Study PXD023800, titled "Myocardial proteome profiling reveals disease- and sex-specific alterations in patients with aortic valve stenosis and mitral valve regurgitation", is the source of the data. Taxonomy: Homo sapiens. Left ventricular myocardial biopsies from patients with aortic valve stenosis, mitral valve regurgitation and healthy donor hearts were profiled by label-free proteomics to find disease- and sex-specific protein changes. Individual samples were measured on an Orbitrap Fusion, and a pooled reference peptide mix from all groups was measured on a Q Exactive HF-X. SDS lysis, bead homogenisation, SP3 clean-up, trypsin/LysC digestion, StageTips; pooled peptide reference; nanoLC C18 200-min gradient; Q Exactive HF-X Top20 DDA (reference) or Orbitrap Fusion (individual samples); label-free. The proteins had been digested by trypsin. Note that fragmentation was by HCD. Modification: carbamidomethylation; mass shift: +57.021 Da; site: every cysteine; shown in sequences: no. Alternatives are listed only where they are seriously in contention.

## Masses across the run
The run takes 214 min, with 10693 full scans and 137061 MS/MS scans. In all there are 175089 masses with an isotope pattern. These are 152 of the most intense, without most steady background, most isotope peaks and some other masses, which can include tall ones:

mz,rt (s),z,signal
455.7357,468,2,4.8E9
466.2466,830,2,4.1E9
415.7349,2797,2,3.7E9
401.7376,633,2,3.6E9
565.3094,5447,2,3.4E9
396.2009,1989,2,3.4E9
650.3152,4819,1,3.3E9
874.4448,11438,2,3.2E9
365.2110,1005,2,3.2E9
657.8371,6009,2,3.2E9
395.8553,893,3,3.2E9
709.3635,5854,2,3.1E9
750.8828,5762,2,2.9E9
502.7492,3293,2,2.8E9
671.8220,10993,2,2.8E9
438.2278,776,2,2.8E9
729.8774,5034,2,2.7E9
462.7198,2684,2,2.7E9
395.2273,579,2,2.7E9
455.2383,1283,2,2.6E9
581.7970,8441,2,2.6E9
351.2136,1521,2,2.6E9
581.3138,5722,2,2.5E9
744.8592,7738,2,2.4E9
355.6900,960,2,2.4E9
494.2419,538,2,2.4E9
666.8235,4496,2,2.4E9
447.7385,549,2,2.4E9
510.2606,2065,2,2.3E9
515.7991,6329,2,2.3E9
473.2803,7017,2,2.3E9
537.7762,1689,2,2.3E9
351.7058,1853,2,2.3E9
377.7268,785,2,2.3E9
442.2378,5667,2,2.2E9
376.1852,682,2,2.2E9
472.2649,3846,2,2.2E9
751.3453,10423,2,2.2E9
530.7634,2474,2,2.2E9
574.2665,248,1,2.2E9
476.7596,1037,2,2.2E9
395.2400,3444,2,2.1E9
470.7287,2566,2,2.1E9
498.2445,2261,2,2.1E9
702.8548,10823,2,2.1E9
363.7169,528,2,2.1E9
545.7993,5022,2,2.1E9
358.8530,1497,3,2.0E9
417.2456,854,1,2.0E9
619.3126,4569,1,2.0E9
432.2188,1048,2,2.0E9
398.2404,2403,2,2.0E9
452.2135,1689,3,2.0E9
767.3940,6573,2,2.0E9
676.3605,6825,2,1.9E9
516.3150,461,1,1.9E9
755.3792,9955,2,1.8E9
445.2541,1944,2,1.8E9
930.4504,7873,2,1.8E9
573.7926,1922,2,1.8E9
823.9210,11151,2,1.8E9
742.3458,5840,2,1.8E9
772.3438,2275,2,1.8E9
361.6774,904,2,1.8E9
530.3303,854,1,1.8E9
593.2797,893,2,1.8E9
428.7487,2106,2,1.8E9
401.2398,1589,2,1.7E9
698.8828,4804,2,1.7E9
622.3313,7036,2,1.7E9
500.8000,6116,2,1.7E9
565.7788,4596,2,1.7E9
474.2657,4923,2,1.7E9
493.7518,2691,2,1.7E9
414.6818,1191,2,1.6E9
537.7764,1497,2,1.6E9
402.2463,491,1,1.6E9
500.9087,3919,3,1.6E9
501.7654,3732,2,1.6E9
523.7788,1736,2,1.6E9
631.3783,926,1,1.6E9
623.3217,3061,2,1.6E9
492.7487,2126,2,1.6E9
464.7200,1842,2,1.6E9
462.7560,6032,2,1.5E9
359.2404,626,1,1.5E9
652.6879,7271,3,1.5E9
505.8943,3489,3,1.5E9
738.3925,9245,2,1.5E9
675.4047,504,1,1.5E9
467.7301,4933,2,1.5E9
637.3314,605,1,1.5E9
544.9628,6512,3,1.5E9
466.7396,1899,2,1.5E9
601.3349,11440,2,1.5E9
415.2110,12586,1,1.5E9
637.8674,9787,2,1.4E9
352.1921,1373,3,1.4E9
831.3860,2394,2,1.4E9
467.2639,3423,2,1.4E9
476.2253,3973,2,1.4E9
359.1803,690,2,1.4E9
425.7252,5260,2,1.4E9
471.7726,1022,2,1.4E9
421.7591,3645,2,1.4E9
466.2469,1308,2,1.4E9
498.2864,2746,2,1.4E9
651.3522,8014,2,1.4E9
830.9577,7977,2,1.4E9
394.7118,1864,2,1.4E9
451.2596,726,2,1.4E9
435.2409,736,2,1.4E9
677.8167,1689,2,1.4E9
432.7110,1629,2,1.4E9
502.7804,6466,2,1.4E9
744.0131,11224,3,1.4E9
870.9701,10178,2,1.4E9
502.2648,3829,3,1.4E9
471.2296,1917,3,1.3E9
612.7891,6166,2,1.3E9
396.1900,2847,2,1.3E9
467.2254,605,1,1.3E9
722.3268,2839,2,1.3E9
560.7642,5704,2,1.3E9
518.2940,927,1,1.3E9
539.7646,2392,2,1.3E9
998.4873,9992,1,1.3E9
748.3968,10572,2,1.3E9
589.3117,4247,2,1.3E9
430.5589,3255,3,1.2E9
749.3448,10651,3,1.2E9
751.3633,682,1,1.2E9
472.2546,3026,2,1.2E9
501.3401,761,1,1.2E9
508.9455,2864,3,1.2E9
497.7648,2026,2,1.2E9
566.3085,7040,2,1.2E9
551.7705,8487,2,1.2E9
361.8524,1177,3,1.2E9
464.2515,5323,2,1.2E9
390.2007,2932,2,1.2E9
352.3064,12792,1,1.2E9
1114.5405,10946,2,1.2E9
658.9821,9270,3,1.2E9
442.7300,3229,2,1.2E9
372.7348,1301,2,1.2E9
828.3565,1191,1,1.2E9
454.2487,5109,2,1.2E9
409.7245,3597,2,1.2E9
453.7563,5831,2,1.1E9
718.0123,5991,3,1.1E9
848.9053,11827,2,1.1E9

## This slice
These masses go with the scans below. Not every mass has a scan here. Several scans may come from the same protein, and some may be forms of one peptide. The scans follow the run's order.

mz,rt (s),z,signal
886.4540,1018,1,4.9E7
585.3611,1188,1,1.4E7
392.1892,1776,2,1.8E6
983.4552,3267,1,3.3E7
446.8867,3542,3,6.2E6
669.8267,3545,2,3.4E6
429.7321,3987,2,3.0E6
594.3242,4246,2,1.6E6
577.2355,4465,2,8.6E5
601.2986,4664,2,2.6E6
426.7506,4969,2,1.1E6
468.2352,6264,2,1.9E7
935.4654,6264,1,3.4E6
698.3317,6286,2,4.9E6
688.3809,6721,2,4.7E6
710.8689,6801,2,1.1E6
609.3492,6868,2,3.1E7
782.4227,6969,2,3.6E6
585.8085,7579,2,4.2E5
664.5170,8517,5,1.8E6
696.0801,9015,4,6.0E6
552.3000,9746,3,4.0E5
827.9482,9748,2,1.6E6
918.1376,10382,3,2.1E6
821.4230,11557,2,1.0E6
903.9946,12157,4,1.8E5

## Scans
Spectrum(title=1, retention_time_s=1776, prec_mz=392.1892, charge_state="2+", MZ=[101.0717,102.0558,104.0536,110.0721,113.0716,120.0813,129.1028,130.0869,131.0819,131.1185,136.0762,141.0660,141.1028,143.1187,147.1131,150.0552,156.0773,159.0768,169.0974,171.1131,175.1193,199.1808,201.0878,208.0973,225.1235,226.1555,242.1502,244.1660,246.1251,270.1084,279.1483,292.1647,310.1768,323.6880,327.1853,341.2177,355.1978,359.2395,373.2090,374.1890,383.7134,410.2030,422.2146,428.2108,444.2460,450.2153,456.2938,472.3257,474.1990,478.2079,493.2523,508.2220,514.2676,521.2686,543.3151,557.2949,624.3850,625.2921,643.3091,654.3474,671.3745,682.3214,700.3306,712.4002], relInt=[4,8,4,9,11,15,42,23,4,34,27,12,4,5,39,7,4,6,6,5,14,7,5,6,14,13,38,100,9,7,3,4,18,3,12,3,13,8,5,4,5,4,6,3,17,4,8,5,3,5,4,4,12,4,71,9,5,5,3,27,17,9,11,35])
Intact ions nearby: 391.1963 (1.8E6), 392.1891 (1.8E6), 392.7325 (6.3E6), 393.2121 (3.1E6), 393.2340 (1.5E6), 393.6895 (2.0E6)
Top candidate: T(-18.01)GEGFYK (confidence 80%); else TGE(-18.01)GFYK (confidence 10%)
Too few site-determining ions to place the modification firmly.
Fragment annotation for the first candidate: 147.1131 = y1, 310.1768 = y2, 514.2676 = y4, 643.3091 = y5, 700.3306 = y6, 141.0660 = b2, 270.1084 = b3, 474.1990 = b5, 129.1028 = y1-18, 130.0869 = y1-17, 292.1647 = y2-18, 682.3214 = y6-18, 113.0716 = a2, 102.0558 = imm(E), 120.0813 = imm(F), 136.0762 = imm(Y)

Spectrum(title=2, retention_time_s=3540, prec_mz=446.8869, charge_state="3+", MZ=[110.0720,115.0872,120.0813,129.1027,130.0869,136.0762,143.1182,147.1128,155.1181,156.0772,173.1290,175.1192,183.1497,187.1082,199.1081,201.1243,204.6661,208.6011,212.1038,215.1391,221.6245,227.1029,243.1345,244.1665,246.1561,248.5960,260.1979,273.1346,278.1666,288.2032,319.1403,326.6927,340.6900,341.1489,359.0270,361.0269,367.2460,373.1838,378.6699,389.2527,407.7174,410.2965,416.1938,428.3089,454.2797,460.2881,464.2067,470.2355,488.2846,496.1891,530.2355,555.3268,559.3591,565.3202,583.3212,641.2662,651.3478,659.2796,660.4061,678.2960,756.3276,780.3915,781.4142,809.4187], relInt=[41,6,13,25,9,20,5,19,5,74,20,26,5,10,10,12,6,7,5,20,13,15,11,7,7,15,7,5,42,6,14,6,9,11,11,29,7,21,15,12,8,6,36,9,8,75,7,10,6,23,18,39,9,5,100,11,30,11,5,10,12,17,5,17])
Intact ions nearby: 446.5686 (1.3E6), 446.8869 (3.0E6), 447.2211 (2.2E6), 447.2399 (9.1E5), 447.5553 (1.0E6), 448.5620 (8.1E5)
Top candidate: TDRPLPENPYH (confidence 99%)
Fragment annotation: 156.0772 = y1, 319.1403 = y2, 416.1938 = y3, 208.6011 = y3^2, 530.2355 = y4, 659.2796 = y5, 756.3276 = y6, 378.6699 = y6^2, 373.1838 = b3, 470.2355 = b4, 583.3212 = b5, 340.6900 = b6^2, 809.4187 = b7, 641.2662 = y5-18, 555.3268 = a5, 341.1489 = PEN internal, 367.2460 = RPL internal, 110.0720 = imm(H), 136.0762 = imm(Y)

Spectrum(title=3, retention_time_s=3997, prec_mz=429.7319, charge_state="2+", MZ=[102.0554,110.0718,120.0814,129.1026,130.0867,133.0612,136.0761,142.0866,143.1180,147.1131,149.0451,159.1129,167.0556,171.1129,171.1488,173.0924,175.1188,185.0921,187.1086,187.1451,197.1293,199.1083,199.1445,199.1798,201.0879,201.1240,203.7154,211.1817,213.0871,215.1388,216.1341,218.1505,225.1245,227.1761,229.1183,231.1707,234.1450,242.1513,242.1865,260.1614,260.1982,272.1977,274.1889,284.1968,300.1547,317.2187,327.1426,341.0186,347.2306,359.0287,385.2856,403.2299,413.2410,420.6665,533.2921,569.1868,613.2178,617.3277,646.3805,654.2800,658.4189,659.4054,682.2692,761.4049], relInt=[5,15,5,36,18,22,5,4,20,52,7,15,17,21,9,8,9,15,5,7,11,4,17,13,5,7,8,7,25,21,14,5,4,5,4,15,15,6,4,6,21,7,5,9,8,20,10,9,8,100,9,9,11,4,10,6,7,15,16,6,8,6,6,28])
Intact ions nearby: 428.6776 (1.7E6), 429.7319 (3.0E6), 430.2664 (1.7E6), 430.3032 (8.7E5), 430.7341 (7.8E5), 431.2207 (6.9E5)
Top candidate: PDLGELSK (confidence 99%)
Fragment annotation: 147.1131 = y1, 234.1450 = y2, 347.2306 = y3, 533.2921 = y5, 646.3805 = y6, 761.4049 = y7, 213.0871 = b2, 129.1026 = y1-18, 130.0867 = y1-17, 216.1341 = y2-18, 185.0921 = a2, 300.1547 = LGE internal, 413.2410 = LGEL internal, 102.0554 = imm(E)

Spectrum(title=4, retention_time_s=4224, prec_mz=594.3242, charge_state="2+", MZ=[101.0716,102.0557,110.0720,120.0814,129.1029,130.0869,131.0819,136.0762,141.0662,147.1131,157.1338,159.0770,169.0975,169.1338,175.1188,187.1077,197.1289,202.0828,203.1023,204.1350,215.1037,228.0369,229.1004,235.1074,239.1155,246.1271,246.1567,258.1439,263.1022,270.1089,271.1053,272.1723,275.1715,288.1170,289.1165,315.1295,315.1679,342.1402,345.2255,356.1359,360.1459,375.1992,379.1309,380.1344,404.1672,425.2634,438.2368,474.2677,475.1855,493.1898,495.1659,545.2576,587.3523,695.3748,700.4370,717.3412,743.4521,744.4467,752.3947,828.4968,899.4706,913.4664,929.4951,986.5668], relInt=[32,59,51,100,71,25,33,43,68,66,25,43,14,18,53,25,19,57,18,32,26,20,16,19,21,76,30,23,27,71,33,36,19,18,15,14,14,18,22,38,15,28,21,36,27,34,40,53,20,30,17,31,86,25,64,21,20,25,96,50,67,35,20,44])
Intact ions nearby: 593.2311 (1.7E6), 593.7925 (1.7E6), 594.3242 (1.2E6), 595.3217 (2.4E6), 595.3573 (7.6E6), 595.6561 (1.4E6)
Top candidate: SNSAQLLVEAR (confidence 99%)
Fragment annotation: 175.1188 = y1, 246.1567 = y2, 375.1992 = y3, 474.2677 = y4, 587.3523 = y5, 700.4370 = y6, 828.4968 = y7, 986.5668 = y9, 202.0828 = b2, 289.1165 = b3, 271.1053 = b3-18, 342.1402 = b4-18, 101.0716 = imm(Q), 102.0557 = imm(E)

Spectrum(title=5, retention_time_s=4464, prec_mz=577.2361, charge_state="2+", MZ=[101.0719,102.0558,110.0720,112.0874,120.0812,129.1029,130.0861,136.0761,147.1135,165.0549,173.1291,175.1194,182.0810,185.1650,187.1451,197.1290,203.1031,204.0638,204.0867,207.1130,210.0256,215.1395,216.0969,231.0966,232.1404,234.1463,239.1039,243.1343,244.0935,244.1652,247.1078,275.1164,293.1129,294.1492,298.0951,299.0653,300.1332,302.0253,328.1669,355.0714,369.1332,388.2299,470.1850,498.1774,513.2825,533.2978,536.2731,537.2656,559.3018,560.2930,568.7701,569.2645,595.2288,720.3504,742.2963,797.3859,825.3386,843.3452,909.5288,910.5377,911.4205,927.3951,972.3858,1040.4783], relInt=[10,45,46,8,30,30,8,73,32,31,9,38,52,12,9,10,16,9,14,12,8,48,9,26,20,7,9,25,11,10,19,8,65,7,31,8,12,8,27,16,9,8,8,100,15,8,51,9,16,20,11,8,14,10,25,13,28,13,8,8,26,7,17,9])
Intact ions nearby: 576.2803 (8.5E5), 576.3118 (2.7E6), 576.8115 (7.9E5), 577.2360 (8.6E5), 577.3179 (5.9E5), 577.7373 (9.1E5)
Top candidate: HCAEPFTEY (confidence 99%)
Fragment annotation: 182.0810 = y1, 298.0951 = b2, 369.1332 = b3, 498.1774 = b4, 595.2288 = b5, 742.2963 = b6, 843.3452 = b7, 972.3858 = b8, 293.1129 = y2-18, 825.3386 = b7-18, 102.0558 = imm(E), 110.0720 = imm(H), 120.0812 = imm(F), 136.0761 = imm(Y)

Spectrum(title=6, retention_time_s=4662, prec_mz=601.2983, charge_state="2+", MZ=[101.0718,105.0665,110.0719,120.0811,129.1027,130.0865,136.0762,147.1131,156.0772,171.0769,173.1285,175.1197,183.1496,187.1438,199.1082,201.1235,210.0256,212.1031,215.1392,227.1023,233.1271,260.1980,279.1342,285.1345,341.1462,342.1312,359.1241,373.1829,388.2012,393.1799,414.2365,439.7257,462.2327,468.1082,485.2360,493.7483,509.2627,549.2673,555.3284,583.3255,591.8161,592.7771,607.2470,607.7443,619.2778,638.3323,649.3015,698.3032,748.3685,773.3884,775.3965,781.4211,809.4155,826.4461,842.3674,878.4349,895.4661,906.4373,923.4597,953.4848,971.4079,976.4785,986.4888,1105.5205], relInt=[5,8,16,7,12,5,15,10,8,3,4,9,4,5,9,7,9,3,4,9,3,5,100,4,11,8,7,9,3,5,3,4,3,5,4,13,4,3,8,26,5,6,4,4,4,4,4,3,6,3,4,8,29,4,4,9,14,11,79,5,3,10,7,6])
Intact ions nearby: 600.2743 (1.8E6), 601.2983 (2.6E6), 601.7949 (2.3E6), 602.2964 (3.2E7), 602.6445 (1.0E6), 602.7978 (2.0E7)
Top candidate: TDRPLPENPY (confidence 45%)
Fragment annotation: 279.1342 = y2, 393.1799 = y3, 619.2778 = y5, 373.1829 = b3, 583.3255 = b5, 809.4155 = b7, 923.4597 = b8, 462.2327 = b8^2, 906.4373 = b8-17, 555.3284 = a5, 781.4211 = a7, 895.4661 = a8, 592.7771 = parent-17^2, 199.1082 = PE-28 internal, 212.1031 = NP internal, 227.1023 = PE internal, 341.1462 = PEN internal, 136.0762 = imm(Y)

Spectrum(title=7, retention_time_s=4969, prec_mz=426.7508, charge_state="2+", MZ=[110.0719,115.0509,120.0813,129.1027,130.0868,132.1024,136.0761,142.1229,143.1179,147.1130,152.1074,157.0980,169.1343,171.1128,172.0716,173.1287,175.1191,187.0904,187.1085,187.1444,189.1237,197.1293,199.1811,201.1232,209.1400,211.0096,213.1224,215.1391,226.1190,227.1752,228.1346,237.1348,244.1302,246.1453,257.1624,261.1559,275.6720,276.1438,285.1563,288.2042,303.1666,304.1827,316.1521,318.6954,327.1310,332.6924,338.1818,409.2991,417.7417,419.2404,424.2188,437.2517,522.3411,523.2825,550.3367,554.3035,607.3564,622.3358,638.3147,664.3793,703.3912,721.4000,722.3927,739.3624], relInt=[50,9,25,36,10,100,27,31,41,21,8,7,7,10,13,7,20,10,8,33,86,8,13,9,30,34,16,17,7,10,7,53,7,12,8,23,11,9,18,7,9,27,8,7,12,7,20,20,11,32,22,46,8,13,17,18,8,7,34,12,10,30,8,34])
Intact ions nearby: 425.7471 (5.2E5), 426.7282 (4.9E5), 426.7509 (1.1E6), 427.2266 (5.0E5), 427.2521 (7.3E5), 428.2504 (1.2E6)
Top candidate: HVTVIGGGL (confidence 99%)
Fragment annotation: 132.1024 = y1, 189.1237 = y2, 246.1453 = y3, 303.1666 = y4, 237.1348 = b2, 338.1818 = b3, 437.2517 = b4, 550.3367 = b5, 275.6720 = b5^2, 607.3564 = b6, 304.1827 = b6^2, 664.3793 = b7, 332.6924 = b7^2, 721.4000 = b8, 171.1128 = y2-18, 228.1346 = y3-18, 285.1563 = y4-18, 419.2404 = b4-18, 703.3912 = b8-18, 209.1400 = a2, 522.3411 = a5, 417.7417 = parent-18^2, 115.0509 = GG internal, 172.0716 = GGG internal, 173.1287 = VT-28 internal, 201.1232 = VT internal, 110.0719 = imm(H)

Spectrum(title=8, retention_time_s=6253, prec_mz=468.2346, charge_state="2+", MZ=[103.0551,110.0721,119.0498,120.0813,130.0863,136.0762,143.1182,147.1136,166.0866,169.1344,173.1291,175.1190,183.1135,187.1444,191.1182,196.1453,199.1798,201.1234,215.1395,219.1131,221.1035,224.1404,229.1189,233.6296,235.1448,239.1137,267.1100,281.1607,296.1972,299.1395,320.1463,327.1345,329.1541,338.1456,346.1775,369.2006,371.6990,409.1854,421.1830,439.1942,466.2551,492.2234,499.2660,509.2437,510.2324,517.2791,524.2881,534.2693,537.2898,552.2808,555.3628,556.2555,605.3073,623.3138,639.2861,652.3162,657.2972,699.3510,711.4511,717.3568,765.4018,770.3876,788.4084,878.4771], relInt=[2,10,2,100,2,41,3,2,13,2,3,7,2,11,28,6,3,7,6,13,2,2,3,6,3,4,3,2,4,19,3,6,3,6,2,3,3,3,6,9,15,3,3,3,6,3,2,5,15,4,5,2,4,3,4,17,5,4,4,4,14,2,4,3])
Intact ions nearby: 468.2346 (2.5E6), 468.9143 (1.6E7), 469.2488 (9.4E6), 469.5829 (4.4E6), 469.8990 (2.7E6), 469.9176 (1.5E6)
Top candidate: FAAEHTIF (confidence 98%)
Fragment annotation: 166.0866 = y1, 517.2791 = y4, 717.3568 = y6, 219.1131 = b2, 556.2555 = b5, 657.2972 = b6, 329.1541 = b6^2, 770.3876 = b7, 499.2660 = y4-18, 699.3510 = y6-18, 639.2861 = b6-18, 320.1463 = b6-18^2, 191.1182 = a2, 187.1444 = TI-28 internal, 215.1395 = TI internal, 221.1035 = HT-18 internal, 239.1137 = HT internal, 267.1100 = EH internal, 338.1456 = AEH internal, 409.1854 = AAEH internal, 439.1942 = AEHT internal, 110.0721 = imm(H), 120.0813 = imm(F)

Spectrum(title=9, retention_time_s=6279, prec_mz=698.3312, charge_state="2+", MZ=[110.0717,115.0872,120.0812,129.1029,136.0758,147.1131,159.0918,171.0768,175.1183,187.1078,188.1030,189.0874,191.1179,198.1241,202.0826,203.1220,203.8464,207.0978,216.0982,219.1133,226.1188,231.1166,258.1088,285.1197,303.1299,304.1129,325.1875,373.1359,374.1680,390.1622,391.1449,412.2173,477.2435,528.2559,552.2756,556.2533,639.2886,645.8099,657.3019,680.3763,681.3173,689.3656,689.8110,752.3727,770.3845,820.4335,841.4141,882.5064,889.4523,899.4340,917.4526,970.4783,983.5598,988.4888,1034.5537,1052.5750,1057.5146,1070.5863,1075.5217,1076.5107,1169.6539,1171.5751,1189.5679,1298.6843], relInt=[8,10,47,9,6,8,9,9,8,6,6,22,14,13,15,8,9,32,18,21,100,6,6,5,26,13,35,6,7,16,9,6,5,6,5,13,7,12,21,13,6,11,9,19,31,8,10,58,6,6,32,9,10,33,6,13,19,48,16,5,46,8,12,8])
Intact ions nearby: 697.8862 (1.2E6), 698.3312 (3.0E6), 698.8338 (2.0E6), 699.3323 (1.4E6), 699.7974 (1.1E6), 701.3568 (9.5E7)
Compared with scan 8, this peptide measures about 460.19 Da heavier. Recurring here: that scan's b2, b5, b6 and b7.
Top candidate: FAAEHTIFASNTS (confidence 99%)
Fragment annotation: 207.0978 = y2, 219.1133 = b2, 556.2533 = b5, 657.3019 = b6, 770.3845 = b7, 917.4526 = b8, 988.4888 = b9, 1075.5217 = b10, 1189.5679 = b11, 645.8099 = b12^2, 189.0874 = y2-18, 303.1299 = y3-18, 304.1129 = y3-17, 390.1622 = y4-18, 391.1449 = y4-17, 639.2886 = b6-18, 752.3727 = b7-18, 899.4340 = b8-18, 970.4783 = b9-18, 1057.5146 = b10-18, 191.1179 = a2, 528.2559 = a5, 889.4523 = a8, 188.1030 = NT-28 internal, 202.0826 = SN internal, 216.0982 = NT internal, 374.1680 = ASNT internal, 110.0717 = imm(H), 120.0812 = imm(F)

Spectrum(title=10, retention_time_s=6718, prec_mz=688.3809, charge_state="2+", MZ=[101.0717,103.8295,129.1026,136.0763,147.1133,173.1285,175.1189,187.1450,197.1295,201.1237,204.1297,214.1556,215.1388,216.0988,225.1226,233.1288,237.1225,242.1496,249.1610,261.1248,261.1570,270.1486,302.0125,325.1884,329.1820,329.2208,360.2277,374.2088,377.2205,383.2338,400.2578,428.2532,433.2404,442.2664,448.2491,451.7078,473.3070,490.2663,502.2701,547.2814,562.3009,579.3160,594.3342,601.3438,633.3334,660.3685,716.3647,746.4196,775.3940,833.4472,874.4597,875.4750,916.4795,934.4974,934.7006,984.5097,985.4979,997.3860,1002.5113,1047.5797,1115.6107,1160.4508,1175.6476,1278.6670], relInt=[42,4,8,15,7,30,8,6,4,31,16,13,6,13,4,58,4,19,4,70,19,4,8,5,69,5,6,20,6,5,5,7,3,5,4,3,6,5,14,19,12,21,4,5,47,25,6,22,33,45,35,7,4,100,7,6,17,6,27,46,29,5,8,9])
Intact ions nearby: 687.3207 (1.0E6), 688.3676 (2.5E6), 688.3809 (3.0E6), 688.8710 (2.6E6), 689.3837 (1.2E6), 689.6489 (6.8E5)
Top candidate: SLQITSIANATTR (confidence 99%)
Fragment annotation: 175.1189 = y1, 377.2205 = y3, 448.2491 = y4, 562.3009 = y5, 633.3334 = y6, 746.4196 = y7, 833.4472 = y8, 934.4974 = y9, 1047.5797 = y10, 1175.6476 = y11, 201.1237 = b2, 329.1820 = b3, 442.2664 = b4, 916.4795 = y9-18, 579.3160 = y11-18^2, 173.1285 = a2, 187.1450 = IT-28 internal, 197.1295 = IT-18 internal, 214.1556 = LQ-28 internal, 215.1388 = IT internal, 242.1496 = LQ internal, 101.0717 = imm(Q)

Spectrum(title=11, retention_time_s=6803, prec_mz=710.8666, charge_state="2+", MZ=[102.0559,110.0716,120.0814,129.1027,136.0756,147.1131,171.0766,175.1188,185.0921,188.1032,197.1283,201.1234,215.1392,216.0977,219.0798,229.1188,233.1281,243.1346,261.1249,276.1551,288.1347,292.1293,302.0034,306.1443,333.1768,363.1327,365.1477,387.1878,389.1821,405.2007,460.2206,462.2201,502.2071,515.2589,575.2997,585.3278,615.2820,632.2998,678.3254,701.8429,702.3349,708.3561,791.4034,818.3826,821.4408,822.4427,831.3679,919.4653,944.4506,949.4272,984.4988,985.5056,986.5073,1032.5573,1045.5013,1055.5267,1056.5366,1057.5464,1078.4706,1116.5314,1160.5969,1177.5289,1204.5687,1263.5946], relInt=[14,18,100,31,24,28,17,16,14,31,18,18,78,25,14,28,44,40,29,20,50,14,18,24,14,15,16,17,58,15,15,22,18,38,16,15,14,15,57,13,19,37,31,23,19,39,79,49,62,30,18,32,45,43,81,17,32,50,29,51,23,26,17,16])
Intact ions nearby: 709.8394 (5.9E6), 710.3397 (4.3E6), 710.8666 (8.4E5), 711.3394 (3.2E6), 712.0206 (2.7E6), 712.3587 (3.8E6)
Top candidate: PYQLQIYPNER (confidence 99%)
Fragment annotation: 175.1188 = y1, 515.2589 = y4, 678.3254 = y5, 791.4034 = y6, 919.4653 = y7, 1032.5573 = y8, 1160.5969 = y9, 261.1249 = b2, 389.1821 = b3, 985.5056 = b8-18, 986.5073 = b8-17, 233.1281 = a2, 102.0559 = imm(E), 136.0756 = imm(Y)

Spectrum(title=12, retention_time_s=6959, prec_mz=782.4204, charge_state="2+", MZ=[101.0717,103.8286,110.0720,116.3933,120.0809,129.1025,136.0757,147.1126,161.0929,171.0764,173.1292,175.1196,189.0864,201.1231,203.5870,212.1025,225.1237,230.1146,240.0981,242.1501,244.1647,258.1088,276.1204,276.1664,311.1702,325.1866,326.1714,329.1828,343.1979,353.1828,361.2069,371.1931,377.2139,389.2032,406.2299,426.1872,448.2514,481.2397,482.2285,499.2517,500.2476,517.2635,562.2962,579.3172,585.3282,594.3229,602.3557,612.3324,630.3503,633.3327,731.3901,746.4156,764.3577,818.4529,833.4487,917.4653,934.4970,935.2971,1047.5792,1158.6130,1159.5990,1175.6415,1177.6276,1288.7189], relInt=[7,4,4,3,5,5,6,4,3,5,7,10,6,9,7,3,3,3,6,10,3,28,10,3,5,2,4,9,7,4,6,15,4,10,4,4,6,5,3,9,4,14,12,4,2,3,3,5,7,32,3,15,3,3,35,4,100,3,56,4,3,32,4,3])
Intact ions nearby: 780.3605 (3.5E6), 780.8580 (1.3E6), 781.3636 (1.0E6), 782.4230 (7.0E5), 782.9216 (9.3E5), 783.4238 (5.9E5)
Against scan 10, this peptide measures about 188.08 Da heavier. The peaks in common include scan 10's y4, y5, y6, y7, y8, y9, y10 and y11. Shifted by that mass: that scan's b2 to 389.2032 (b4 here), b3 to 517.2635 (b5 here), b4 to 630.3503 (b6 here).
Top candidate: TSSLQITSIANATTR (confidence 99%)
Fragment annotation: 175.1196 = y1, 276.1664 = y2, 377.2139 = y3, 448.2514 = y4, 562.2962 = y5, 633.3327 = y6, 746.4156 = y7, 833.4487 = y8, 934.4970 = y9, 1047.5792 = y10, 1175.6415 = y11, 1288.7189 = y12, 189.0864 = b2, 276.1204 = b3, 389.2032 = b4, 517.2635 = b5, 630.3503 = b6, 731.3901 = b7, 917.4653 = y9-17, 1158.6130 = y11-17, 579.3172 = y11-18^2, 171.0764 = b2-18, 258.1088 = b3-18, 371.1931 = b4-18, 499.2517 = b5-18, 612.3324 = b6-18, 161.0929 = a2, 361.2069 = a4, 602.3557 = a6, 173.1292 = SL-28 internal, 201.1231 = SL internal, 242.1501 = LQ internal, 311.1702 = SLQ-18 internal, 325.1866 = QIT-18 internal, 329.1828 = SLQ internal, 343.1979 = QIT internal, 101.0717 = imm(Q)

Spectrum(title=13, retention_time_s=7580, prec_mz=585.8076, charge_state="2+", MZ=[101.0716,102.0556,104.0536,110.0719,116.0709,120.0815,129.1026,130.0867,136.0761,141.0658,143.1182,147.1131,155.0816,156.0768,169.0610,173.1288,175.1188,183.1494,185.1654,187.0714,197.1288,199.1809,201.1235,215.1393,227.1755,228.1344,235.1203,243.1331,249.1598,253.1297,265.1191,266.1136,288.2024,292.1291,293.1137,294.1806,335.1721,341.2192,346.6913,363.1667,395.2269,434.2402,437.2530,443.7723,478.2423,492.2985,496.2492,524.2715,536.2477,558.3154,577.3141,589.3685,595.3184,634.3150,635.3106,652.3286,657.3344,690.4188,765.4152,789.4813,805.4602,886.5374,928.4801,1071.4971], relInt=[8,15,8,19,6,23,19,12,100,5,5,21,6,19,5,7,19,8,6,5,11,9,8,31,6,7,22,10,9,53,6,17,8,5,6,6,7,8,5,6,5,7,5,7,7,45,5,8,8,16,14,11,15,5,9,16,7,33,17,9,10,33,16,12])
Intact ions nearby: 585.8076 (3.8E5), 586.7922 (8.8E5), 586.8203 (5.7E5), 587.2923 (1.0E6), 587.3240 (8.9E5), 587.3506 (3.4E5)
Top candidate: ELYLQETFK (confidence 99%)
Fragment annotation: 147.1131 = y1, 294.1806 = y2, 395.2269 = y3, 524.2715 = y4, 652.3286 = y5, 765.4152 = y6, 928.4801 = y7, 243.1331 = b2, 129.1026 = y1-18, 130.0867 = y1-17, 634.3150 = y5-18, 635.3106 = y5-17, 102.0556 = a1, 215.1393 = a2, 101.0716 = imm(Q), 120.0815 = imm(F), 136.0761 = imm(Y)

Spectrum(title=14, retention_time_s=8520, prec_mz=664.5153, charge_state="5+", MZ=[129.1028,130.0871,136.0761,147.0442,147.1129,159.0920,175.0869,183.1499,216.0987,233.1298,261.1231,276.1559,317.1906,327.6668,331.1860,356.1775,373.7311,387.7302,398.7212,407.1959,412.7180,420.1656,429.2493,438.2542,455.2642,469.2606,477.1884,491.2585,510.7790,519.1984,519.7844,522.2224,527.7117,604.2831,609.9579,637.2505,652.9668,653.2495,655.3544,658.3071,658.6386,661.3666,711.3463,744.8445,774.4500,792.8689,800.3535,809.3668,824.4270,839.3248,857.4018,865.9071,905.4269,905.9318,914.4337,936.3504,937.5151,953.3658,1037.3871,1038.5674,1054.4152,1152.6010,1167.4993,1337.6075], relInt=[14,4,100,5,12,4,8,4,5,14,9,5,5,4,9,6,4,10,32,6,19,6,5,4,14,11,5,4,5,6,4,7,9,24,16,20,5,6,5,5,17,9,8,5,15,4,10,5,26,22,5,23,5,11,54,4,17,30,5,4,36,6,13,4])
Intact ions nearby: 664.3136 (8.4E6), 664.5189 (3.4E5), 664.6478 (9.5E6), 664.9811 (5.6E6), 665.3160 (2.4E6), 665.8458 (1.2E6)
Top candidate: not identified

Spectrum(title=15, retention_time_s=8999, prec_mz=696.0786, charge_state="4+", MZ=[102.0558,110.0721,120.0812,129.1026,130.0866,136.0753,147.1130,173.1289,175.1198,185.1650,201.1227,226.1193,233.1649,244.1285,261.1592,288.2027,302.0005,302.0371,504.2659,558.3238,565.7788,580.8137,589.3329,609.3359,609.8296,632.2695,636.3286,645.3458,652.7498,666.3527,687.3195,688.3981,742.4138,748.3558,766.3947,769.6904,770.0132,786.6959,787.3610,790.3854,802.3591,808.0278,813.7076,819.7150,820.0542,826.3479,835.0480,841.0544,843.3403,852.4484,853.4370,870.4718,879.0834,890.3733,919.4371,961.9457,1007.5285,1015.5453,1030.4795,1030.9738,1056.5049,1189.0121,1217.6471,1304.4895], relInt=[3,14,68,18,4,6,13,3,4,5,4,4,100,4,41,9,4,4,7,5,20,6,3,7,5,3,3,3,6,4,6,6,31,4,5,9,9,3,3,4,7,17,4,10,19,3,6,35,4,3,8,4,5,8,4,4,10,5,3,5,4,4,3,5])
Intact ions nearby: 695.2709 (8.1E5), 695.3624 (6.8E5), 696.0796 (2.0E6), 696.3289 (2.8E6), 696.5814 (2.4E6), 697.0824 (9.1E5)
Top candidate: FIVDGW(+3.99)HEM(+15.99)DAENPLHQPSPSLNK (confidence 80%)
Fragment annotation: 147.1130 = y1, 558.3238 = y5, 645.3458 = y6, 742.4138 = y7, 870.4718 = y8, 1007.5285 = y9, 504.2659 = y9^2, 1217.6471 = y11, 609.3359 = y11^2, 666.3527 = y12^2, 766.3947 = y14^2, 961.9457 = y17^2, 1030.4795 = y18^2, 687.3195 = y18^3, 769.6904 = y20^3, 808.0278 = y21^3, 261.1592 = b2, 841.0544 = b22^3, 129.1026 = y1-18, 130.0866 = y1-17, 244.1285 = y2-17, 852.4484 = y8-18, 853.4370 = y8-17, 233.1649 = a2, 173.1289 = SL-28 internal, 201.1227 = SL internal, 226.1193 = QP internal, 102.0558 = imm(E), 110.0721 = imm(H), 120.0812 = imm(F), 1030.9738 = y18^2+i

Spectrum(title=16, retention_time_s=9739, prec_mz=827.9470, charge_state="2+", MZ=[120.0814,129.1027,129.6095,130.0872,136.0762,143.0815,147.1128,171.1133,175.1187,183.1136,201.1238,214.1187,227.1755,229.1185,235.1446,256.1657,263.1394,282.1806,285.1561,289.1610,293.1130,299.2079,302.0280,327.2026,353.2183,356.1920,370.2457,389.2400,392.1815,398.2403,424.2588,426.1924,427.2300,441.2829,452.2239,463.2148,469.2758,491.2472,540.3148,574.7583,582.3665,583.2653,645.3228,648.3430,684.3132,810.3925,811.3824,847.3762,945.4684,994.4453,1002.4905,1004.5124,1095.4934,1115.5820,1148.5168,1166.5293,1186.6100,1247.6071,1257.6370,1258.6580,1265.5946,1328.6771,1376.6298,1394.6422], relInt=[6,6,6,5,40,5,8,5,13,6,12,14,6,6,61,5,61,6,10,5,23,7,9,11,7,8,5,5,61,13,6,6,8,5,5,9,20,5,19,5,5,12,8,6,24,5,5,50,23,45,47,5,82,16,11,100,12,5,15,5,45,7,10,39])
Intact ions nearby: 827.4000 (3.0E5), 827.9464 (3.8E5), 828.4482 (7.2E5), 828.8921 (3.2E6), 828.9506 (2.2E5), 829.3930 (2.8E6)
Top candidate: AAALAAALGPAEAGMLEK (confidence 99%)
Fragment annotation: 147.1128 = y1, 389.2400 = y3, 648.3430 = y6, 945.4684 = y9, 1002.4905 = y10, 1115.5820 = y11, 1186.6100 = y12, 1257.6370 = y13, 1328.6771 = y14, 143.0815 = b2, 214.1187 = b3, 327.2026 = b4, 398.2403 = b5, 469.2758 = b6, 540.3148 = b7, 129.1027 = y1-18, 130.0872 = y1-17, 299.2079 = a4, 370.2457 = a5, 441.2829 = a6, 256.1657 = AAL internal
Probably mixed in: VYEVATFYTMYNR, charge 2, m/z 828.89; its peaks: 175.1187 = y1, 263.1394 = b2, 289.1610 = y2, 392.1815 = b3, 452.2239 = y3, 491.2472 = b4, 583.2653 = y4, 684.3132 = y5, 847.3762 = y6, 994.4453 = y7, 1095.4934 = y8, 1166.5293 = y9, 1265.5946 = y10, 1394.6422 = y11

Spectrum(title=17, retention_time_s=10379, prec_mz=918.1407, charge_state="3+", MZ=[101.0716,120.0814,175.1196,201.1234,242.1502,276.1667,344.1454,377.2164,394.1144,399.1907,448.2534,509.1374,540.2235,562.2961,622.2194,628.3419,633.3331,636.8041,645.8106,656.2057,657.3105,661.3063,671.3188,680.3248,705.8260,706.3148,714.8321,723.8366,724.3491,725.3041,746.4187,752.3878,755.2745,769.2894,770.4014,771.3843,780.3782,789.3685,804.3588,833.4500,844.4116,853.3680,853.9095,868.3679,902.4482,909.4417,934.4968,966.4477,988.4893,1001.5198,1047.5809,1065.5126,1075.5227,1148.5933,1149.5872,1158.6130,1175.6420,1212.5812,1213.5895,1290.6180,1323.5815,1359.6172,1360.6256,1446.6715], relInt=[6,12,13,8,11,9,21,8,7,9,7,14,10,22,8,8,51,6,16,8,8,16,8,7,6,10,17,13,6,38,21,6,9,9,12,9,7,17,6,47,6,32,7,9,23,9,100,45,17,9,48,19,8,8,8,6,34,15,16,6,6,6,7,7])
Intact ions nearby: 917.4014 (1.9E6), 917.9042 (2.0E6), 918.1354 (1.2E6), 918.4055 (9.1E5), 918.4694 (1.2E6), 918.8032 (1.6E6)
Relative to scan 12, the neutral mass is about 1188.57 Da heavier. Shared peaks include scan 12's y4, y5, y6, y7, y8, y9, y10 and y11.
Top candidate: FAAEHTIFASNTSSLQITSIANATTR (confidence 99%)
Fragment annotation: 175.1196 = y1, 276.1667 = y2, 377.2164 = y3, 448.2534 = y4, 562.2961 = y5, 633.3331 = y6, 746.4187 = y7, 833.4500 = y8, 934.4968 = y9, 1047.5809 = y10, 1175.6420 = y11, 988.4893 = b9, 1075.5227 = b10, 1290.6180 = b12, 645.8106 = b12^2, 1158.6130 = y11-17, 636.8041 = b12-18^2, 1360.6256 = b13-17, 680.3248 = b13-18^2, 1446.6715 = b14-18, 723.8366 = b14-18^2, 780.3782 = b15-18^2, 844.4116 = b16-18^2, 201.1234 = SL internal, 242.1502 = LQ internal, 101.0716 = imm(Q), 120.0814 = imm(F)

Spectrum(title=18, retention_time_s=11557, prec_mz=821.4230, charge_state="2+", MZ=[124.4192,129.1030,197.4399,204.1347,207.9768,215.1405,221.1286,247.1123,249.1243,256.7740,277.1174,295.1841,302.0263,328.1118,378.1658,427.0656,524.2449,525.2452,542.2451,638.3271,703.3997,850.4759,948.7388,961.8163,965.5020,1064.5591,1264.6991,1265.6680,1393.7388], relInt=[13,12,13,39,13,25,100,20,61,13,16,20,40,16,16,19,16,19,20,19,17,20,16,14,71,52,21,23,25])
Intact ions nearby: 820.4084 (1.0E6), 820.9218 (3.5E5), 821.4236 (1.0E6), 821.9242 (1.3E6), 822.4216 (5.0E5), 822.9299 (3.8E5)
Top candidate: TFESLVDFSK(+100.02)ALGK (confidence 85%)
Fragment annotation: 204.1347 = y2, 703.3997 = y6, 850.4759 = y7, 965.5020 = y8, 1064.5591 = y9, 1264.6991 = y11, 1393.7388 = y12, 249.1243 = b2, 378.1658 = b3, 129.1030 = y1-18, 221.1286 = a2, 277.1174 = FE internal

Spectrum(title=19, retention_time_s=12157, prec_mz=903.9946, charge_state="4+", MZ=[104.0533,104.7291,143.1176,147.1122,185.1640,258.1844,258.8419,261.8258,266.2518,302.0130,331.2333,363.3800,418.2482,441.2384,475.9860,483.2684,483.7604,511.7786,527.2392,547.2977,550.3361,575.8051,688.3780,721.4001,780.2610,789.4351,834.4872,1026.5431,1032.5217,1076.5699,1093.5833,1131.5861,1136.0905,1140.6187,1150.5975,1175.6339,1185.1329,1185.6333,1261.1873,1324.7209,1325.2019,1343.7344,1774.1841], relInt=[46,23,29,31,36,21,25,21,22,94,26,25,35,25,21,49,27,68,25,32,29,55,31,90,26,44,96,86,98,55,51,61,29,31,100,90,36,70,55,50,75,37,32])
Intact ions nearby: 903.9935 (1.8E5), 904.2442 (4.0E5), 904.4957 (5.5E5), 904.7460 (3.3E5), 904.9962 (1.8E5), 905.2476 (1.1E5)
Top candidate: HVTVIGGGLMGAGIAQVAAATGHTVVLVDQTEDILAK (confidence 90%)
Fragment annotation: 147.1122 = y1, 331.2333 = y3, 688.3780 = y6, 789.4351 = y7, 1032.5217 = y9, 1131.5861 = y10, 1343.7344 = y12, 1026.5431 = y20^2, 1175.6339 = y23^2, 1324.7209 = y27^2, 550.3361 = b5, 721.4001 = b8, 834.4872 = b9, 483.2684 = b10^2, 511.7786 = b11^2, 1093.5833 = b12, 547.2977 = b12^2, 1150.5975 = b13, 575.8051 = b13^2, 1185.1329 = b26^2, 104.0533 = imm(M), 1185.6333 = b26^2+i

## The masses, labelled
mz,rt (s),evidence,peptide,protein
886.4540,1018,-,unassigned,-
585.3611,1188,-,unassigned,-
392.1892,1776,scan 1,T(-18.01)GEGFYK (site uncertain),HADH
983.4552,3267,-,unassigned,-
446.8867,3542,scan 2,TDRPLPENPYH,NDUFA8
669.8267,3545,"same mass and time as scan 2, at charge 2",TDRPLPENPYH,NDUFA8
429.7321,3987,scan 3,PDLGELSK,NDUFA8
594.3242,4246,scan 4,SNSAQLLVEAR,ARIH2
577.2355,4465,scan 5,HCAEPFTEY,NDUFA8
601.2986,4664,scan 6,TDRPLPENPY (only a guess),"NDUFA8, if the peptide is right"
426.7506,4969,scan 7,HVTVIGGGL,HADH
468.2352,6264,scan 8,FAAEHTIF,HADH
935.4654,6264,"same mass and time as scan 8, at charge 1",FAAEHTIF,HADH
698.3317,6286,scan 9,FAAEHTIFASNTS,HADH
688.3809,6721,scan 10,SLQITSIANATTR,HADH
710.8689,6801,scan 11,PYQLQIYPNER,DPP9
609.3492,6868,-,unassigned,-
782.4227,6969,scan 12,TSSLQITSIANATTR,HADH
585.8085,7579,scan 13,ELYLQETFK,PRKAG2
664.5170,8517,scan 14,unassigned,-
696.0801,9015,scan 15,FIVDGW(+3.99)HEM(+15.99)DAENPLHQPSPSLNK (uncertain),"HADH, if the peptide is right"
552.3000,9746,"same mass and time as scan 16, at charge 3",AAALAAALGPAEAGMLEK,PRKAG2
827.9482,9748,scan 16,AAALAAALGPAEAGMLEK,PRKAG2
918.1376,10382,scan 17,FAAEHTIFASNTSSLQITSIANATTR,HADH
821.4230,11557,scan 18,TFESLVDFSK(+100.02)ALGK,HADH
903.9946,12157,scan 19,HVTVIGGGLMGAGIAQVAAATGHTVVLVDQTEDILAK,HADH

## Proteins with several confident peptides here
- Scans 1, 7, 8, 9, 10, 12, 17, 18 and 19: 9 peptides of Hydroxyacyl-coenzyme A dehydrogenase, mitochondrial (HADH, Q16836). These scans cover residues 29-65, 137-162, 193-206 and 306-312 of its 314 residues. Scan 15 may belong here too.
- Scans 2, 3 and 5: 3 peptides of NADH dehydrogenase [ubiquinone] 1 alpha subcomplex subunit 8 (NDUFA8, P51970). These scans cover residues 77-85, 120-127 and 133-143 of its 172 residues. Scan 6 may belong here too.
- Scans 13 and 16: 2 peptides of 5'-AMP-activated protein kinase subunit gamma-2 (PRKAG2, Q9UGJ0). These scans cover residues 228-245 and 351-359 of its 569 residues.